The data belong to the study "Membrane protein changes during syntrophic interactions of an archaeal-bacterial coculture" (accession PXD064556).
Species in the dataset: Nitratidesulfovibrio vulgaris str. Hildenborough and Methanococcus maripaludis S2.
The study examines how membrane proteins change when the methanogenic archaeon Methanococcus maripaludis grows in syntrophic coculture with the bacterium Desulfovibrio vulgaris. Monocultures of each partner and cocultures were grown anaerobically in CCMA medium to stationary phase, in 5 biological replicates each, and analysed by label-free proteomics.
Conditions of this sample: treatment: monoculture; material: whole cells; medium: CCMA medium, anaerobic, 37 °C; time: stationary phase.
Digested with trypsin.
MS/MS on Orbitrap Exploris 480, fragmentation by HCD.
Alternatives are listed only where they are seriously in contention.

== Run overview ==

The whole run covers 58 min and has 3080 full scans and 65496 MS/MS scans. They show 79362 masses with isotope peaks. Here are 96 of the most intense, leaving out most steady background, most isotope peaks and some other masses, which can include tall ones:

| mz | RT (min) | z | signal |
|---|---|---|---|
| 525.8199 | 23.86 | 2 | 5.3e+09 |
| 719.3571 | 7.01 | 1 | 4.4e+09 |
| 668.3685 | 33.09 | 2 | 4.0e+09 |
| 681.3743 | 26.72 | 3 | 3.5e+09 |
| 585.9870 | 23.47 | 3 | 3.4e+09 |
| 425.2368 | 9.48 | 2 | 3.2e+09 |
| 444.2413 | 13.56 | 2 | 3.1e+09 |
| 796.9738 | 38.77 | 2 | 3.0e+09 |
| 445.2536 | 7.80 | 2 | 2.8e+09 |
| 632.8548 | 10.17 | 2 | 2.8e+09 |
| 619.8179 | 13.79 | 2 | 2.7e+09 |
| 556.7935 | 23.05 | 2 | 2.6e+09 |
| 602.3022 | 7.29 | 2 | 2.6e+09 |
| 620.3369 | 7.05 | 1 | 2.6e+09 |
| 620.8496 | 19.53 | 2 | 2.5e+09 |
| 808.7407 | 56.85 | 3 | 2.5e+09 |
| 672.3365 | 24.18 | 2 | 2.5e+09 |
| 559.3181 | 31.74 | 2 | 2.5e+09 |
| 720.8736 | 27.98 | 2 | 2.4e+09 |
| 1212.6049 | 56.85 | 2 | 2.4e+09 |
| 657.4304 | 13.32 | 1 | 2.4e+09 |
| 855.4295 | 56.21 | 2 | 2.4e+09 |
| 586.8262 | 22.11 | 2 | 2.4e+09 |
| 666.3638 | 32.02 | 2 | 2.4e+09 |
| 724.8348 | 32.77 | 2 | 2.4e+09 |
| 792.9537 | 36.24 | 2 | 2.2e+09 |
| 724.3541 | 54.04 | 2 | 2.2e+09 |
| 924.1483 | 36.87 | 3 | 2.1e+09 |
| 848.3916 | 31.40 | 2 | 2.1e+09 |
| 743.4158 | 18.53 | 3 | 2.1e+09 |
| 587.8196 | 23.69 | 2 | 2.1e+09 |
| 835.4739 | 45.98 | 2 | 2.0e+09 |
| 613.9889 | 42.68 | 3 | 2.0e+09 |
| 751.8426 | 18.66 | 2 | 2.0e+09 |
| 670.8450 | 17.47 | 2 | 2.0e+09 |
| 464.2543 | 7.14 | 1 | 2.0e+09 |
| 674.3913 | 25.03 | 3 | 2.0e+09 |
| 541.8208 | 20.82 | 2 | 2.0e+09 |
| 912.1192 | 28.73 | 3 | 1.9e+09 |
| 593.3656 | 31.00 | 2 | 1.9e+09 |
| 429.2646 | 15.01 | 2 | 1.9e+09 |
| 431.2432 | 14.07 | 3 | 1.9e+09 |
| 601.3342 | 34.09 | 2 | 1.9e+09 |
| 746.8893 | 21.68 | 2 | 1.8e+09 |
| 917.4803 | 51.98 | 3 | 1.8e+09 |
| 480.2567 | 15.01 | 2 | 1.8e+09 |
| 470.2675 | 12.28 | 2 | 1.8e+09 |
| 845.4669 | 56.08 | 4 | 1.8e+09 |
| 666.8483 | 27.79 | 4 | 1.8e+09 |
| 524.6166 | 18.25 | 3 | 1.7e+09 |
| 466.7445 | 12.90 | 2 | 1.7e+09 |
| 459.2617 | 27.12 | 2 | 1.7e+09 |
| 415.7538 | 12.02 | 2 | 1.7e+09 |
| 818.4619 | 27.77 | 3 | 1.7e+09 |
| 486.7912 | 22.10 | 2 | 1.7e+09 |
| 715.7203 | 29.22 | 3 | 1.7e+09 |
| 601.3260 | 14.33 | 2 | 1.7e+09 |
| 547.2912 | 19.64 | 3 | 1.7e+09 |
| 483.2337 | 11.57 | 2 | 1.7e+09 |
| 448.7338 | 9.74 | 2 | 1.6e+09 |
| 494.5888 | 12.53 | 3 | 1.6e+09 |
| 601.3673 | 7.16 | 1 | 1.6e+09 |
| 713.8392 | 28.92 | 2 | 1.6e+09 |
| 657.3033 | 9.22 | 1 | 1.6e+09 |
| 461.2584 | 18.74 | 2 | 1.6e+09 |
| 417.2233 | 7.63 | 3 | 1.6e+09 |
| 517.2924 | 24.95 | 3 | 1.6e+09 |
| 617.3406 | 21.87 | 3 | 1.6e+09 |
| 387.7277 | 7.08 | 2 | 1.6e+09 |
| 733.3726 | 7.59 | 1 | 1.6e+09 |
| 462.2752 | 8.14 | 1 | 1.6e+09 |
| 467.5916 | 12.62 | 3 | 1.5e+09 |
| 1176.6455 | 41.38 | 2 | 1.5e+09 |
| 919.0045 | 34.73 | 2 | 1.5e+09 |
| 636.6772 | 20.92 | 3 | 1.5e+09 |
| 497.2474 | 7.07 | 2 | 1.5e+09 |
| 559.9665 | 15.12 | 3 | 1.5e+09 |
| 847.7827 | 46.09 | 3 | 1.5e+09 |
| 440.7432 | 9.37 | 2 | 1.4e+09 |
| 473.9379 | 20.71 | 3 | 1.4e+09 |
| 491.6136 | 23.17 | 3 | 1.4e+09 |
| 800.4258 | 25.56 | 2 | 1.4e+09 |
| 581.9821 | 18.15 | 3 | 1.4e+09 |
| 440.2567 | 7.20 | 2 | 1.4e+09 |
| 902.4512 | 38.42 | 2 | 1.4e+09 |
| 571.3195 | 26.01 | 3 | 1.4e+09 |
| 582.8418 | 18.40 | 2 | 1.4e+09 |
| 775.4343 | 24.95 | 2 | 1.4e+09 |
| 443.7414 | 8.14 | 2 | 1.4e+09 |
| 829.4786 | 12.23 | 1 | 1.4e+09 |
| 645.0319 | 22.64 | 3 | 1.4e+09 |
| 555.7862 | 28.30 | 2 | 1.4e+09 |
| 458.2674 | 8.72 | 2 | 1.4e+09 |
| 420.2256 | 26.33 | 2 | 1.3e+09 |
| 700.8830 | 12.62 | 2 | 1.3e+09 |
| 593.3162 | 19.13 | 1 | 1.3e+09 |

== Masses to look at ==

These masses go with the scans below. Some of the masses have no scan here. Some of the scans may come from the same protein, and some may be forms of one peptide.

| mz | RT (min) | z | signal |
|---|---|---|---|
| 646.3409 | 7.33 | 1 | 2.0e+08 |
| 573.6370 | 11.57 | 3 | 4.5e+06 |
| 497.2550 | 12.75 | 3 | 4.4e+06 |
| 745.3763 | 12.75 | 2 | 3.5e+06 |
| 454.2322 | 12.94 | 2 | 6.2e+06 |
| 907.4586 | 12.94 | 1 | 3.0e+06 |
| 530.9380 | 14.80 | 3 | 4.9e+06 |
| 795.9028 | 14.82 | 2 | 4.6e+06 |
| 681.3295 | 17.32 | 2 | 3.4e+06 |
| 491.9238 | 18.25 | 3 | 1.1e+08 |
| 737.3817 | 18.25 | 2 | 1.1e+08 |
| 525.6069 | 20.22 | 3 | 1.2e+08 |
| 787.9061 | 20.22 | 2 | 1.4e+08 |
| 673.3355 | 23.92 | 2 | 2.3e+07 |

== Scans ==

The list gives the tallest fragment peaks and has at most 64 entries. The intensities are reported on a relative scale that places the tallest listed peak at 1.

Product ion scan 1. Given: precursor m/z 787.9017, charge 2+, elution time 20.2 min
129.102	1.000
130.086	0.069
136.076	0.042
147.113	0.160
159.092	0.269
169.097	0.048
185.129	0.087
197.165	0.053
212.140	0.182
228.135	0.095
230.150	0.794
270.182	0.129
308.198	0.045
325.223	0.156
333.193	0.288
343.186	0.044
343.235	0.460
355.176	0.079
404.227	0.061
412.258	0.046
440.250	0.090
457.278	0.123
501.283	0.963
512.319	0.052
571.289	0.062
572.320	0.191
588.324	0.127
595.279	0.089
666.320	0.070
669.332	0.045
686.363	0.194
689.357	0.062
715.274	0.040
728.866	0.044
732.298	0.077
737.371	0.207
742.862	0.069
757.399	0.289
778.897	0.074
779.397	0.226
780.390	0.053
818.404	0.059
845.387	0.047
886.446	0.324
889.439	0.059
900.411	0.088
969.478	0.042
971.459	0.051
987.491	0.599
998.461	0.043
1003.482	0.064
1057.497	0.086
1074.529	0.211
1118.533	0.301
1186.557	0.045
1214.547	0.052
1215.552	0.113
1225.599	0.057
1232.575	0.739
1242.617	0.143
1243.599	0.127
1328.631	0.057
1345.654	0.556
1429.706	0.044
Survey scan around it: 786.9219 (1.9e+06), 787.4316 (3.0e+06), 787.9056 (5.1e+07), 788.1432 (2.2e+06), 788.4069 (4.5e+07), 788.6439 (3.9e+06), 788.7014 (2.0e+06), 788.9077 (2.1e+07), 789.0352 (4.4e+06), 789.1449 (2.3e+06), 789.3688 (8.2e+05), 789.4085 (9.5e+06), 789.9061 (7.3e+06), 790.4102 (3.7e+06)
Best hit: TKINMTEANAPAWK [0.90]
Explained peaks: [(129.102, "y1-H2O+"), (130.086, "y1-NH3+"), (147.113, "y1+"), (159.092, "imm W"), (169.097, "internal AP"), (212.140, "b2-H2O+"), (228.135, "internal IN"), (230.150, "b2+"), (325.223, "b3-H2O+"), (333.193, "y2+"), (343.235, "b3+"), (355.176, "internal PAW"), (404.227, "y3+"), (440.250, "b4-NH3+"), (457.278, "b4+"), (501.283, "y4+"), (571.289, "b5-NH3+"), (572.320, "y5+"), (588.324, "b5+"), (669.332, "y6-NH3+"), (686.363, "y6+"), (728.866, "y13-NH3++"), (757.399, "y7+"), (778.897, "p-H2O++"), (779.397, "p-NH3++"), (818.404, "b7+"), (886.446, "y8+"), (889.439, "b8+"), (969.478, "y9-H2O+"), (987.491, "y9+"), (1003.482, "b9+"), (1057.497, "b10-NH3+"), (1074.529, "b10+"), (1118.533, "y10+"), (1215.552, "y11-NH3+"), (1225.599, "b12-NH3+"), (1232.575, "y11+"), (1242.617, "b12+"), (1328.631, "y12-NH3+"), (1345.654, "y12+")]

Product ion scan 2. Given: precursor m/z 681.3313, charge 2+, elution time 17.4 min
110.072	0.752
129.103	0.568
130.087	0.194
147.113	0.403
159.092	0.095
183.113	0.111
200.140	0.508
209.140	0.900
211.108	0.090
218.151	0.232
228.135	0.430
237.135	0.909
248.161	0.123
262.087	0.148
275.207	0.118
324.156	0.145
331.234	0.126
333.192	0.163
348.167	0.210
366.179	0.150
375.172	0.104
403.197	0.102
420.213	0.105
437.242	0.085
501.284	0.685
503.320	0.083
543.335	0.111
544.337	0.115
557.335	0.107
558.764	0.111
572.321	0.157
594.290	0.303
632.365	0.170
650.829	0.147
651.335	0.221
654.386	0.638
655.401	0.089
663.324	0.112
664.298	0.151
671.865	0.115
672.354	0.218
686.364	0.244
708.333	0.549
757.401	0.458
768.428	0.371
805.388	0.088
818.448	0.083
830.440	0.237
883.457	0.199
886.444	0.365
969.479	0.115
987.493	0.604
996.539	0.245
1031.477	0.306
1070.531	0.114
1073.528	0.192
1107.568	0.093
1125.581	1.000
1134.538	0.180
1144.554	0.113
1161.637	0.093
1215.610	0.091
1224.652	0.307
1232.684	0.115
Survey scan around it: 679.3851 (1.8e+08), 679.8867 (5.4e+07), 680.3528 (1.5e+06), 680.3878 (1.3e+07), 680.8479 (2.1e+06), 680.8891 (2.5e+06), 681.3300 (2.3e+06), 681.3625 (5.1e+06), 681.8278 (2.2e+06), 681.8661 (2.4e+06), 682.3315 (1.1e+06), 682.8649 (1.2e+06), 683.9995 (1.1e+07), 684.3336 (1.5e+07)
Compared with scan 1, this peptide measures about 213.14 Da lighter. Recurring here: scan 1's y1+, y2+, y4+, y5+, y6+, y7+, y8+ and y9+.
Best hit: INM[Oxidation]TEANAPAWK [0.99]
Explained peaks: [(129.103, "y1-H2O+"), (130.087, "y1-NH3+"), (147.113, "y1+"), (159.092, "imm W"), (200.140, "a2+"), (211.108, "b2-NH3+"), (228.135, "b2+"), (333.192, "y2+"), (375.172, "b3+"), (501.284, "y4+"), (558.764, "y10-H2O++"), (572.321, "y5+"), (686.364, "y6+"), (757.401, "y7+"), (886.444, "y8+"), (969.479, "y9-H2O+"), (987.493, "y9+"), (1070.531, "y10-CH4SO+"), (1134.538, "y10+")]
Likely also present: HVELDNPPEIAK, 2+, precursor 681.35. Ions: y2+ 218.151, b2+ 237.135, y3+ 331.234, b3+ 366.179, y5+ 557.335, b5+ 594.290, y6+ 654.386, b6+ 708.333, y7+ 768.428, b7+ 805.388, y8+ 883.457, y9+ 996.539, b9+ 1031.477, y10+ 1125.581, b11+ 1215.610, y11+ 1224.652

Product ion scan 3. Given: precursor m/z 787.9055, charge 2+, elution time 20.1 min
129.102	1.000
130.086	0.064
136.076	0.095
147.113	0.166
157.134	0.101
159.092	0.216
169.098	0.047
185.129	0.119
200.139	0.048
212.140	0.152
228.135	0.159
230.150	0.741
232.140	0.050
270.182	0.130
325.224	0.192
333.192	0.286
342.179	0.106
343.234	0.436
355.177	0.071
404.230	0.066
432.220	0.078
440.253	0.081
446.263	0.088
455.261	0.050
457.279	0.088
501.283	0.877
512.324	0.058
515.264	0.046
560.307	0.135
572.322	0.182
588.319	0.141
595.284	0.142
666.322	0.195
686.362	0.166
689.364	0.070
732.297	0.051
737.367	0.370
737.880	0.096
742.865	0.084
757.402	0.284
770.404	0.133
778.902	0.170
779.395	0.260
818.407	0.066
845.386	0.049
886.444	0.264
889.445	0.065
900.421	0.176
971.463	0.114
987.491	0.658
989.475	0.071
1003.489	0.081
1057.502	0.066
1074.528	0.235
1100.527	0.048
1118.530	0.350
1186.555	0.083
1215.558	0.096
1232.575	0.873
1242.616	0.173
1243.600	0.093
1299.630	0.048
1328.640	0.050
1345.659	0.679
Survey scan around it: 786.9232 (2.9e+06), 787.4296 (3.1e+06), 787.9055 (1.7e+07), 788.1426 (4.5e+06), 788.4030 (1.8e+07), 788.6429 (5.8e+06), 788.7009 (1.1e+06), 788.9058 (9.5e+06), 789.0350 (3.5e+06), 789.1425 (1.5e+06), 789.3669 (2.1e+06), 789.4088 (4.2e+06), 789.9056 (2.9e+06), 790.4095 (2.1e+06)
Same precursor as scan 1 and at about the same time. The peaks in common include that scan's y5+, y6+, y7+, y8+, y9+, y10+, y11+ and y12+.
Best hit: TKINMTEANAPAWK [0.99]
Explained peaks: [(129.102, "y1-H2O+"), (130.086, "y1-NH3+"), (147.113, "y1+"), (159.092, "imm W"), (169.098, "internal AP"), (200.139, "internal IN-CO"), (212.140, "b2-H2O+"), (228.135, "internal IN"), (230.150, "b2+"), (325.224, "b3-H2O+"), (333.192, "y2+"), (343.234, "b3+"), (355.177, "internal PAW"), (404.230, "y3+"), (440.253, "b4-NH3+"), (457.279, "b4+"), (501.283, "y4+"), (572.322, "y5+"), (588.319, "b5+"), (686.362, "y6+"), (689.364, "b6+"), (757.402, "y7+"), (778.902, "p-H2O++"), (779.395, "p-NH3++"), (818.407, "b7+"), (886.444, "y8+"), (889.445, "b8+"), (987.491, "y9+"), (1003.489, "b9+"), (1057.502, "b10-NH3+"), (1074.528, "b10+"), (1100.527, "y10-H2O+"), (1118.530, "y10+"), (1215.558, "y11-NH3+"), (1232.575, "y11+"), (1242.616, "b12+"), (1328.640, "y12-NH3+"), (1345.659, "y12+")]
Likely also present: LAGNGQGEGKTRDDHSKVISQAYAAYAEGR, 4+, precursor 788.14. Ions: b2+ 185.129, y2+ 232.140, y4+ 432.220, y5+ 595.284, y6+ 666.322, y8+ 900.421, y9+ 971.463, y11+ 1186.555, y12+ 1299.630

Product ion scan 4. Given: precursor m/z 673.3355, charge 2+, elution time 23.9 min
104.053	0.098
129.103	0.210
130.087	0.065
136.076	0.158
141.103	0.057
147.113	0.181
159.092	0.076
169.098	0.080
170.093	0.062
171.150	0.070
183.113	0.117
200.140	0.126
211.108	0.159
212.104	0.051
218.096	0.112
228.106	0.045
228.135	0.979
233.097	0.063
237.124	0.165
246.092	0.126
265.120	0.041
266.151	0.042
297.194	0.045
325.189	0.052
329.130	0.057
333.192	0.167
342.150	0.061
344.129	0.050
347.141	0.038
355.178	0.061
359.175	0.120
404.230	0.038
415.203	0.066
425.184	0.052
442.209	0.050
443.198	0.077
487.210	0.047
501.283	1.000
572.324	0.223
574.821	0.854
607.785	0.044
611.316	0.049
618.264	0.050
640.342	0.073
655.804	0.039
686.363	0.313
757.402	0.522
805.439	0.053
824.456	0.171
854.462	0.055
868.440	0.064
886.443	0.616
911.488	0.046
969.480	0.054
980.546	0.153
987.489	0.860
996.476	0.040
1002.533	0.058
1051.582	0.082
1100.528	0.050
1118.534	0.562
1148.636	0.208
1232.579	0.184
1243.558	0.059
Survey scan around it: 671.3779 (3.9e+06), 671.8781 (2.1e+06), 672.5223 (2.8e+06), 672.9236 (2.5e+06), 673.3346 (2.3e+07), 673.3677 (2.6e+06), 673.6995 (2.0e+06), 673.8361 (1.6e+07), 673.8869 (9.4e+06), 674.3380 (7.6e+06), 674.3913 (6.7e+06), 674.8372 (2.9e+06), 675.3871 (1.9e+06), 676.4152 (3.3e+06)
Compared with scan 2, this peptide measures about 15.99 Da lighter. Shared peaks include scan 2's y1+, y2+, y4+, y5+, y6+, y7+, y8+ and y9+. Moved by the same mass: that scan's b3+ to 359.175, y10+ to 1118.534.
Best hit: INMTEANAPAWK [0.99]
Explained peaks: [(104.053, "imm M"), (129.103, "y1-H2O+"), (130.087, "y1-NH3+"), (141.103, "internal AP-CO"), (147.113, "y1+"), (159.092, "imm W"), (169.098, "internal AP"), (200.140, "a2+"), (211.108, "b2-NH3+"), (218.096, "internal NM-CO"), (228.135, "b2+"), (233.097, "internal MT"), (246.092, "internal NM"), (329.130, "internal NMT-H2O"), (333.192, "y2+"), (342.150, "b3-NH3+"), (347.141, "internal NMT"), (355.178, "internal PAW"), (359.175, "b3+"), (404.230, "y3+"), (442.209, "b4-H2O+"), (443.198, "b4-NH3+"), (501.283, "y4+"), (572.324, "y5+"), (607.785, "y11-H2O++"), (686.363, "y6+"), (757.402, "y7+"), (868.440, "y8-H2O+"), (886.443, "y8+"), (969.480, "y9-H2O+"), (987.489, "y9+"), (1100.528, "y10-H2O+"), (1118.534, "y10+"), (1232.579, "y11+")]
Likely also present: VVPAGVSLDSFKK, 2+, precursor 673.89. Ions: y7+ 824.456, y9+ 980.546, y10+ 1051.582, y11+ 1148.636

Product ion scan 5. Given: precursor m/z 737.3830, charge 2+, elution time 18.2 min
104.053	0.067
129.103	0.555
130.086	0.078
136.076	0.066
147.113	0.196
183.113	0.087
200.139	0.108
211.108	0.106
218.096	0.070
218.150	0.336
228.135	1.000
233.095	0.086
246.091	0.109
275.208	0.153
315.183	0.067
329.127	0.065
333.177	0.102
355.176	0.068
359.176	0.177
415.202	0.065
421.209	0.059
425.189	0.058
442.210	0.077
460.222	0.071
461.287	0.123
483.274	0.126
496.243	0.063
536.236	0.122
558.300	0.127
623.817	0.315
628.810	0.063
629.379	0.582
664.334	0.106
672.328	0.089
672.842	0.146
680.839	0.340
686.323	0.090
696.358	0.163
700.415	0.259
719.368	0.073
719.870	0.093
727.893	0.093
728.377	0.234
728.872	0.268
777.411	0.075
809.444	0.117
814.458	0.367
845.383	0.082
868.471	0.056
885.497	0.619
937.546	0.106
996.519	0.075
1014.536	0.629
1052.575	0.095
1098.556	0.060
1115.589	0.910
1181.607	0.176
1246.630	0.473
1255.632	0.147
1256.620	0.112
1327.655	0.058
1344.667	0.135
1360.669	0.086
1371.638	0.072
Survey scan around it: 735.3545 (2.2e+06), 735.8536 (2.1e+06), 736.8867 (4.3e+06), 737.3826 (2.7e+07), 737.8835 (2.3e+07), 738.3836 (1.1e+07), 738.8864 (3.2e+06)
Relative to scan 4, this peptide measures about 128.10 Da heavier. Shared peaks include scan 4's b2+, b3+ and y1+. Shifted by that mass: that scan's y2+ to 461.287 (y3+ here), y4+ to 629.379 (y5+ here), y5+ to 700.415 (y6+ here), y6+ to 814.458 (y7+ here), y7+ to 885.497 (y8+ here).
Best hit: INMTEANAPAWKK [0.99]
Explained peaks: [(104.053, "imm M"), (129.103, "y1-H2O+"), (130.086, "y1-NH3+"), (147.113, "y1+"), (200.139, "a2+"), (211.108, "b2-NH3+"), (218.096, "internal NM-CO"), (228.135, "b2+"), (233.095, "internal MT"), (246.091, "internal NM"), (275.208, "y2+"), (315.183, "internal WK"), (355.176, "internal PAW"), (359.176, "b3+"), (442.210, "b4-H2O+"), (460.222, "b4+"), (461.287, "y3+"), (483.274, "internal PAWK"), (558.300, "y10++"), (623.817, "y11++"), (629.379, "y5+"), (664.334, "b12++"), (672.328, "y12-NH3++"), (680.839, "y12++"), (700.415, "y6+"), (728.377, "p-H2O++"), (728.872, "p-NH3++"), (814.458, "y7+"), (845.383, "b8+"), (868.471, "y8-NH3+"), (885.497, "y8+"), (996.519, "y9-H2O+"), (1014.536, "y9+"), (1098.556, "y10-NH3+"), (1115.589, "y10+"), (1246.630, "y11+"), (1327.655, "b12+"), (1360.669, "y12+")]

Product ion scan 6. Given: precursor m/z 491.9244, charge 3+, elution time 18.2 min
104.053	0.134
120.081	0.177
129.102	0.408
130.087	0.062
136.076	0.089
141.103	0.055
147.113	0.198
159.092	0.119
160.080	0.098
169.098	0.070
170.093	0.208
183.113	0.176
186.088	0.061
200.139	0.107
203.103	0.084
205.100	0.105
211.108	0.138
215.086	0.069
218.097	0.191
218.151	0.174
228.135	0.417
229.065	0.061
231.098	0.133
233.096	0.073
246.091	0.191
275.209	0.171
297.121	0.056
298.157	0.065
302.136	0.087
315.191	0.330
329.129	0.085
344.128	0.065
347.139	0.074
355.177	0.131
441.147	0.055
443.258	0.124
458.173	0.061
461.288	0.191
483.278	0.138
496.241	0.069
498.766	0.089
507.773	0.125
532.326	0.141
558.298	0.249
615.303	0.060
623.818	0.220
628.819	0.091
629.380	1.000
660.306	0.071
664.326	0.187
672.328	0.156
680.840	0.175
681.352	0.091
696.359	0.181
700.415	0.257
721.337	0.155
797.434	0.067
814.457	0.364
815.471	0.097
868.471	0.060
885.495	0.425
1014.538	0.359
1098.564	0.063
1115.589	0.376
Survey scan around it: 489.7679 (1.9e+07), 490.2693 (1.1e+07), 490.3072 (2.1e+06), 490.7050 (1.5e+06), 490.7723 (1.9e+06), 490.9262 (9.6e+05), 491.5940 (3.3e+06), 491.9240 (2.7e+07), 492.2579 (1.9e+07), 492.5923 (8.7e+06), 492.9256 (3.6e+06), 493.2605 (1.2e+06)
Same neutral mass as scan 5, at another charge and at about the same time. The peaks in common include that scan's y6+, y7+, y8+, y9+, y10+, y10++, y11++ and y12++.
Best hit: INMTEANAPAWKK [0.99]
Explained peaks: [(104.053, "imm M"), (129.102, "y1-H2O+"), (130.087, "y1-NH3+"), (141.103, "internal AP-CO"), (147.113, "y1+"), (159.092, "imm W"), (169.098, "internal AP"), (186.088, "internal AN"), (200.139, "a2+"), (203.103, "internal TE-CO"), (205.100, "internal MT-CO"), (211.108, "b2-NH3+"), (215.086, "internal MT-H2O"), (218.097, "internal NM-CO"), (228.135, "b2+"), (231.098, "internal TE"), (233.096, "internal MT"), (246.091, "internal NM"), (275.209, "y2+"), (302.136, "internal TEA"), (315.191, "y5++"), (329.129, "internal NMT-H2O"), (347.139, "internal NMT"), (355.177, "internal PAW"), (461.288, "y3+"), (498.766, "y9-H2O++"), (507.773, "y9++"), (532.326, "y4+"), (558.298, "y10++"), (615.303, "y11-NH3++"), (623.818, "y11++"), (629.380, "y5+"), (660.306, "b6+"), (664.326, "b12++"), (672.328, "y12-NH3++"), (680.840, "y12++"), (700.415, "y6+"), (797.434, "y7-NH3+"), (814.457, "y7+"), (868.471, "y8-NH3+"), (885.495, "y8+"), (1014.538, "y9+"), (1098.564, "y10-NH3+"), (1115.589, "y10+")]

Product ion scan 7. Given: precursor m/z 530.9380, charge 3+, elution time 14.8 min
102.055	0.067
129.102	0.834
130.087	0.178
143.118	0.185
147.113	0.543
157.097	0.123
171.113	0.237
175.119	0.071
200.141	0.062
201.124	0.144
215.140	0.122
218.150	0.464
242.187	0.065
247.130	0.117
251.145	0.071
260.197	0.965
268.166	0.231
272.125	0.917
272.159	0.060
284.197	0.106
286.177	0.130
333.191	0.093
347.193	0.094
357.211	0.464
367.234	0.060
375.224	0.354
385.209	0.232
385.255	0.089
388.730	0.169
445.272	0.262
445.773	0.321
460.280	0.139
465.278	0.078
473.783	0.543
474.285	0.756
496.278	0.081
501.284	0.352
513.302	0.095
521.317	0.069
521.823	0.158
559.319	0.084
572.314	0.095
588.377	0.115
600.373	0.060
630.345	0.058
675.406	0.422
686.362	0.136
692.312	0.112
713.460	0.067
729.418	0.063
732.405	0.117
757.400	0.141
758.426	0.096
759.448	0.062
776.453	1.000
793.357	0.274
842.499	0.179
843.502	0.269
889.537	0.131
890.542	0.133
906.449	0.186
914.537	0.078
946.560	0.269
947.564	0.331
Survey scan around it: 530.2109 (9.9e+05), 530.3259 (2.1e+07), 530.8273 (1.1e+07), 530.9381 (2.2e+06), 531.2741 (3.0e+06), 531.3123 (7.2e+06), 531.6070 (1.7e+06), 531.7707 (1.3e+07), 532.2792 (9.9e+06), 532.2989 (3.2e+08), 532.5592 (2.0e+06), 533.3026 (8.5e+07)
Compared with scan 3, this peptide measures about 16.00 Da heavier. Shared peaks include that scan's y1+, y2+, y4+, y5+, y6+ and y7+.
Best hit: TKINM[Oxidation]TEANAPAWK [0.90]
Explained peaks: [(102.055, "imm E"), (129.102, "y1-H2O+"), (130.087, "y1-NH3+"), (147.113, "y1+"), (251.145, "y4++"), (333.191, "y2+"), (501.284, "y4+"), (572.314, "y5+"), (686.362, "y6+"), (757.400, "y7+")]
Likely also present: LGITSKIEAK, 2+, precursor 530.33. Ions: b2+ 171.113, y2+ 218.150, b3+ 284.197, y3+ 347.193, y4+ 460.280, b6+ 600.373, y6+ 675.406, b7+ 713.460, y7+ 776.453, b8+ 842.499, y8+ 889.537, y9+ 946.560

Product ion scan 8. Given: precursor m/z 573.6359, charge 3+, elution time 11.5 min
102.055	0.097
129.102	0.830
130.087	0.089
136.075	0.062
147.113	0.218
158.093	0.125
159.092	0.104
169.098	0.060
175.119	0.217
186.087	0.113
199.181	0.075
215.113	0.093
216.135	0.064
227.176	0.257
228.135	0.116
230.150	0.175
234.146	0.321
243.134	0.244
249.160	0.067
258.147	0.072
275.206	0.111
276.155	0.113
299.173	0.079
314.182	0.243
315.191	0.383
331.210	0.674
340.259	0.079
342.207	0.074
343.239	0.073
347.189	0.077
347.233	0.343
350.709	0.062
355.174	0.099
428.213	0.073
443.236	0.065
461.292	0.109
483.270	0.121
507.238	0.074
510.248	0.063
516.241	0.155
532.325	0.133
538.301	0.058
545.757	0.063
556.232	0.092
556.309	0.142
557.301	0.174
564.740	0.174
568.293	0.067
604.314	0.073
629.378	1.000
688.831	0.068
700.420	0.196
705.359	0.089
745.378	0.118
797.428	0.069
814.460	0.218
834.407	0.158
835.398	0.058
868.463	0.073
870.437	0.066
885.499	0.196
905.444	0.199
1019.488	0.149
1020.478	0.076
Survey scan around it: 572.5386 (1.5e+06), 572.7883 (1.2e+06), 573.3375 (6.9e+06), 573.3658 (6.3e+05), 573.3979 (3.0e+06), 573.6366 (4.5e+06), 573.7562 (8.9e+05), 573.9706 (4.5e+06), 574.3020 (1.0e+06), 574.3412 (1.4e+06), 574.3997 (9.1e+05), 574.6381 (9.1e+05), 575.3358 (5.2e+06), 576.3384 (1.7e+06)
Against scan 7, this peptide measures about 128.09 Da heavier. The peaks in common include that scan's y1+. Shifted by that mass, divided by the ion's charge: that scan's y2+ to 461.292 (y3+ here), y4+ to 629.378 (y5+ here), y4++ to 315.191 (y5++ here), y5+ to 700.420 (y6+ here), y6+ to 814.460 (y7+ here).
Best hit: TKINM[Oxidation]TEANAPAWKK [0.99]
Explained peaks: [(102.055, "imm E"), (129.102, "y1-H2O+"), (130.087, "y1-NH3+"), (147.113, "y1+"), (158.093, "internal AN-CO"), (159.092, "imm W"), (169.098, "internal AP"), (186.087, "internal AN"), (228.135, "internal IN"), (230.150, "b2+"), (258.147, "y4-NH3++"), (275.206, "y2+"), (315.191, "y5++"), (343.239, "b3+"), (350.709, "y6++"), (355.174, "internal PAW"), (461.292, "y3+"), (483.270, "internal PAWK"), (510.248, "b9++"), (532.325, "y4+"), (545.757, "b10++"), (604.314, "b5+"), (629.378, "y5+"), (688.831, "y12++"), (700.420, "y6+"), (705.359, "b6+"), (745.378, "y13++"), (797.428, "y7-NH3+"), (814.460, "y7+"), (834.407, "b7+"), (868.463, "y8-NH3+"), (885.499, "y8+"), (905.444, "b8+"), (1019.488, "b9+")]

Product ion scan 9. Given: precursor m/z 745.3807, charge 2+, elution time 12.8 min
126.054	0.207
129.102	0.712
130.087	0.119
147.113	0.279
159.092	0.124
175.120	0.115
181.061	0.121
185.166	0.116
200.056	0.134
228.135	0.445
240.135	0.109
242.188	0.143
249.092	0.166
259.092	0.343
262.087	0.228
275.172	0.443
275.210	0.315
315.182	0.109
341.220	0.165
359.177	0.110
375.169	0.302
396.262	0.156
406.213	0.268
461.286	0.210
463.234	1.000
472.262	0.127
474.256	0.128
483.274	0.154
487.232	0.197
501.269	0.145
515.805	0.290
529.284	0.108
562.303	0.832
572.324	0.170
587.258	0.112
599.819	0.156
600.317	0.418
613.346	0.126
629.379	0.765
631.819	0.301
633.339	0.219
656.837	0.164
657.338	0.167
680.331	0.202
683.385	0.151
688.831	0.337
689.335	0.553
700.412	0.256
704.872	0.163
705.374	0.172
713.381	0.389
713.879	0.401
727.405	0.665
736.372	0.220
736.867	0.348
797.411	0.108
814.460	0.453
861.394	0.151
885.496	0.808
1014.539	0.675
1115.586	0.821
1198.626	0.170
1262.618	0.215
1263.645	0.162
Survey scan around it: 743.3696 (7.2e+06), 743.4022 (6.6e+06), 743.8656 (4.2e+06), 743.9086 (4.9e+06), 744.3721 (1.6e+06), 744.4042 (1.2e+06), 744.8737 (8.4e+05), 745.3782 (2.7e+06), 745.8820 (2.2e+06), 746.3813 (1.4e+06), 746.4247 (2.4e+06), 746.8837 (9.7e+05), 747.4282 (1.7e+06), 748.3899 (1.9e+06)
Against scan 5, the neutral mass is about 16.00 Da heavier. Recurring here: scan 5's y2+, y3+, y5+, y6+, y7+, y8+, y9+ and y10+. Shifted by that mass, divided by the ion's charge: scan 5's b3+ to 375.169, b8+ to 861.394, y11+ to 1262.618, y11++ to 631.819, y12++ to 688.831.
Best hit: INM[Oxidation]TEANAPAWKK [0.99]
Explained peaks: [(129.102, "y1-H2O+"), (130.087, "y1-NH3+"), (147.113, "y1+"), (159.092, "imm W"), (228.135, "b2+"), (240.135, "internal APA"), (249.092, "internal M[Oxidation]T"), (262.087, "internal NM[Oxidation]"), (275.210, "y2+"), (315.182, "internal WK"), (375.169, "b3+"), (461.286, "y3+"), (483.274, "internal PAWK"), (587.258, "b5-H2O+"), (599.819, "y11-CH4SO++"), (629.379, "y5+"), (631.819, "y11++"), (656.837, "y12-CH4SO++"), (657.338, "y12-CH4SO++ 13C"), (680.331, "y12-NH3++"), (683.385, "y6-NH3+"), (688.831, "y12++"), (689.335, "y12++ 13C"), (700.412, "y6+"), (713.381, "p-CH4SO++"), (713.879, "p-CH4SO++ 13C"), (736.372, "p-H2O++"), (736.867, "p-NH3++"), (814.460, "y7+"), (861.394, "b8+"), (885.496, "y8+"), (1014.539, "y9+"), (1115.586, "y10+"), (1198.626, "y11-CH4SO+"), (1262.618, "y11+")]

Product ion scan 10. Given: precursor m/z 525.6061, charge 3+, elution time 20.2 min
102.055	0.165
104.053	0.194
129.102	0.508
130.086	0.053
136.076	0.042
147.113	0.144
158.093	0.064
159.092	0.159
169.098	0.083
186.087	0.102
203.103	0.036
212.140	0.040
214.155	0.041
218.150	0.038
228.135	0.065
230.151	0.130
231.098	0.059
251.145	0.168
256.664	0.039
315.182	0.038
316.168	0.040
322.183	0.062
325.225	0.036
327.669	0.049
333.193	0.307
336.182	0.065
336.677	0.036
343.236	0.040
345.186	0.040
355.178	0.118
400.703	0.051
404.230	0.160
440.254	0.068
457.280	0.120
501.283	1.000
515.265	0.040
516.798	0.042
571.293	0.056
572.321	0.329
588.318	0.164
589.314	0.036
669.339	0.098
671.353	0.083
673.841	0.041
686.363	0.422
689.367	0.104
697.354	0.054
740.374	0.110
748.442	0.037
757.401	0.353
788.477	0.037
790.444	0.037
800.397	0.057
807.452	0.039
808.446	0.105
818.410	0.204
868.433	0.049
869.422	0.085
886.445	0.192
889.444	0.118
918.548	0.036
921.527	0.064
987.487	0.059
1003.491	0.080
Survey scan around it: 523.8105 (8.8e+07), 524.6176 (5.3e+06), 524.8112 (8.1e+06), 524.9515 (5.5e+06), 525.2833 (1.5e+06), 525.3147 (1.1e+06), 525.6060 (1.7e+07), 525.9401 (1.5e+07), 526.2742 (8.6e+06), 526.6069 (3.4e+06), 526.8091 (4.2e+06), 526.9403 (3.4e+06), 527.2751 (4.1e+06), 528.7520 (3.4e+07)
Same neutral mass as scan 3, in a different charge state and at about the same time. Shared peaks include that scan's y2+, y3+, y4+, y5+, y6+, y7+, y8+ and y9+.
Best hit: TKINMTEANAPAWK [0.99]
Explained peaks: [(102.055, "imm E"), (104.053, "imm M"), (129.102, "y1-H2O+"), (130.086, "y1-NH3+"), (147.113, "y1+"), (158.093, "internal AN-CO"), (159.092, "imm W"), (169.098, "internal AP"), (186.087, "internal AN"), (203.103, "internal TE-CO"), (212.140, "b2-H2O+"), (228.135, "internal IN"), (230.151, "b2+"), (231.098, "internal TE"), (251.145, "y4++"), (315.182, "y2-H2O+"), (316.168, "y2-NH3+"), (325.225, "b3-H2O+"), (333.193, "y2+"), (336.182, "b6-H2O++"), (336.677, "b6-NH3++"), (343.236, "b3+"), (345.186, "b6++"), (355.178, "internal PAW"), (400.703, "b7-H2O++"), (404.230, "y3+"), (440.254, "b4-NH3+"), (457.280, "b4+"), (501.283, "y4+"), (571.293, "b5-NH3+"), (572.321, "y5+"), (588.318, "b5+"), (669.339, "y6-NH3+"), (671.353, "b6-H2O+"), (686.363, "y6+"), (689.367, "b6+"), (740.374, "y7-NH3+"), (757.401, "y7+"), (800.397, "b7-H2O+"), (818.410, "b7+"), (868.433, "y8-H2O+"), (869.422, "y8-NH3+"), (886.445, "y8+"), (889.444, "b8+"), (987.487, "y9+"), (1003.491, "b9+")]

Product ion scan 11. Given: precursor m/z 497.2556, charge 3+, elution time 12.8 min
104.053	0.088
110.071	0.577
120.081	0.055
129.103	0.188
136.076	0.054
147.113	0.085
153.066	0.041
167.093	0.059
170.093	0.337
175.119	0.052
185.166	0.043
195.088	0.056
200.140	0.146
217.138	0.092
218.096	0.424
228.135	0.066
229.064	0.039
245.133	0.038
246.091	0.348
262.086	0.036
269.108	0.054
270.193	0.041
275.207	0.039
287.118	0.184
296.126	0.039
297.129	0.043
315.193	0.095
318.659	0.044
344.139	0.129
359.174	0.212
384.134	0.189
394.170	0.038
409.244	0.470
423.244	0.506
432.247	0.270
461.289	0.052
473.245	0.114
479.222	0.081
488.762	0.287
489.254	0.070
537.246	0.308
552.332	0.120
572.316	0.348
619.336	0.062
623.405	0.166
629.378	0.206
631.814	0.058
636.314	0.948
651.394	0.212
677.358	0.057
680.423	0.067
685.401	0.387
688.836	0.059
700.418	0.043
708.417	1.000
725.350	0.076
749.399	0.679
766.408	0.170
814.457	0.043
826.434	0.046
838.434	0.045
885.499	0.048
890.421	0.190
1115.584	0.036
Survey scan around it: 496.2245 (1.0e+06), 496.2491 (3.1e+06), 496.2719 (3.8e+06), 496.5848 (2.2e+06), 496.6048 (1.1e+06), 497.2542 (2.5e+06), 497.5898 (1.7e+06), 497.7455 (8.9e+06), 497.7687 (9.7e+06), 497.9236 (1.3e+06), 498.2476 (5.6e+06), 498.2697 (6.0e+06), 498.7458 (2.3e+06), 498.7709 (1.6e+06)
The same neutral mass as scan 9, at another charge and at about the same time. The peaks in common include scan 9's y3+, y5+, y6+, y7+, y8+, y10+, y11++ and y12++.
Best hit: INM[Oxidation]TEANAPAWKK [0.90]
Explained peaks: [(104.053, "imm M"), (129.103, "y1-H2O+"), (147.113, "y1+"), (200.140, "a2+"), (228.135, "b2+"), (275.207, "y2+"), (315.193, "y5++"), (461.289, "y3+"), (629.378, "y5+"), (631.814, "y11++"), (688.836, "y12++"), (700.418, "y6+"), (814.457, "y7+"), (885.499, "y8+"), (1115.584, "y10+")]

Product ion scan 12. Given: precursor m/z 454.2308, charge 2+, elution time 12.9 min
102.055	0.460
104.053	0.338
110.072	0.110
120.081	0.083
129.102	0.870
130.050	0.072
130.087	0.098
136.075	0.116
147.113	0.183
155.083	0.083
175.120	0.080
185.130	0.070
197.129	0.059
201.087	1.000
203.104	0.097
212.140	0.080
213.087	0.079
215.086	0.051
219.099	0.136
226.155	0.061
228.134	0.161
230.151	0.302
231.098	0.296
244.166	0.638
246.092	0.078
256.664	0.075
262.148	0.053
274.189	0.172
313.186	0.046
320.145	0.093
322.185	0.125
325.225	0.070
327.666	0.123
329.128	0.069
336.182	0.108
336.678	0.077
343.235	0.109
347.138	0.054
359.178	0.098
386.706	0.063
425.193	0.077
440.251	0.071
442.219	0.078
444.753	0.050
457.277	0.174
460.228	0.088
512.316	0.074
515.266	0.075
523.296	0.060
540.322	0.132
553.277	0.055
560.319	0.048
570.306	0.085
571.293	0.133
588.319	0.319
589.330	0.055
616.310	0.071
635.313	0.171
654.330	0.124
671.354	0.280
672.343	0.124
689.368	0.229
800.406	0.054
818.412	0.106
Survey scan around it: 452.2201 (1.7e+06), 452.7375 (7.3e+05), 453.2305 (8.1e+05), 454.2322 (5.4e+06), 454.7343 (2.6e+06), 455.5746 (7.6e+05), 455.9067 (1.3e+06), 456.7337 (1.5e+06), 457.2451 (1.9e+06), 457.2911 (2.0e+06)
Against scan 1, the neutral mass is about 667.34 Da lighter. Shared peaks include that scan's b2+, b3+, b4+, b5+ and b7+. Moved by the same mass: scan 1's y8+ to 219.099 (y2+ here), y9+ to 320.145 (y3+ here).
Best hit: TKINMTEA [0.99]
Explained peaks: [(102.055, "imm E"), (104.053, "imm M"), (201.087, "y2-H2O+"), (203.104, "internal TE-CO"), (212.140, "b2-H2O+"), (213.087, "internal TE-H2O"), (219.099, "y2+"), (228.134, "internal IN"), (230.151, "b2+"), (231.098, "internal TE"), (246.092, "internal NM"), (320.145, "y3+"), (325.225, "b3-H2O+"), (329.128, "internal NMT-H2O"), (336.182, "b6-H2O++"), (336.678, "b6-NH3++"), (343.235, "b3+"), (347.138, "internal NMT"), (359.178, "internal INM"), (440.251, "b4-NH3+"), (457.277, "b4+"), (570.306, "b5-H2O+"), (571.293, "b5-NH3+"), (588.319, "b5+"), (671.354, "b6-H2O+"), (672.343, "b6-NH3+"), (689.368, "b6+"), (800.406, "b7-H2O+"), (818.412, "b7+")]

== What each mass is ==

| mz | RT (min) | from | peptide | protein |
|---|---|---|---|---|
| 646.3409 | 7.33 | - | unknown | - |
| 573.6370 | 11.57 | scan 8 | TKINM[Oxidation]TEANAPAWKK | fwdF |
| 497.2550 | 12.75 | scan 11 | INM[Oxidation]TEANAPAWKK | fwdF |
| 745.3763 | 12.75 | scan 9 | INM[Oxidation]TEANAPAWKK | fwdF |
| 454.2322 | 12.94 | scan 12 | TKINMTEA | fwdF |
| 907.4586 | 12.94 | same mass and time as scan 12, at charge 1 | TKINMTEA | fwdF |
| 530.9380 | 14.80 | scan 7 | TKINM[Oxidation]TEANAPAWK | fwdF |
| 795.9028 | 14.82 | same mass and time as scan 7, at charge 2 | TKINM[Oxidation]TEANAPAWK | fwdF |
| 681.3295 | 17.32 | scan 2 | INM[Oxidation]TEANAPAWK | fwdF |
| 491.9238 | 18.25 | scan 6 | INMTEANAPAWKK | fwdF |
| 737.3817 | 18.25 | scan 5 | INMTEANAPAWKK | fwdF |
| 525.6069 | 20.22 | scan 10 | TKINMTEANAPAWK | fwdF |
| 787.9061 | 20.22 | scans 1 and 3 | TKINMTEANAPAWK | fwdF |
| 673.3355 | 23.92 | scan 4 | INMTEANAPAWK | fwdF |

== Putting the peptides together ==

- Scans 1, 2, 3, 4, 5, 6, 7, 8, 9, 10, 11 and 12: 5 peptides of Tungsten containing formylmethanofuran dehydrogenase, subunit F (fwdF, Q6LXV1). These scans cover residues 331-345 of its 352 residues.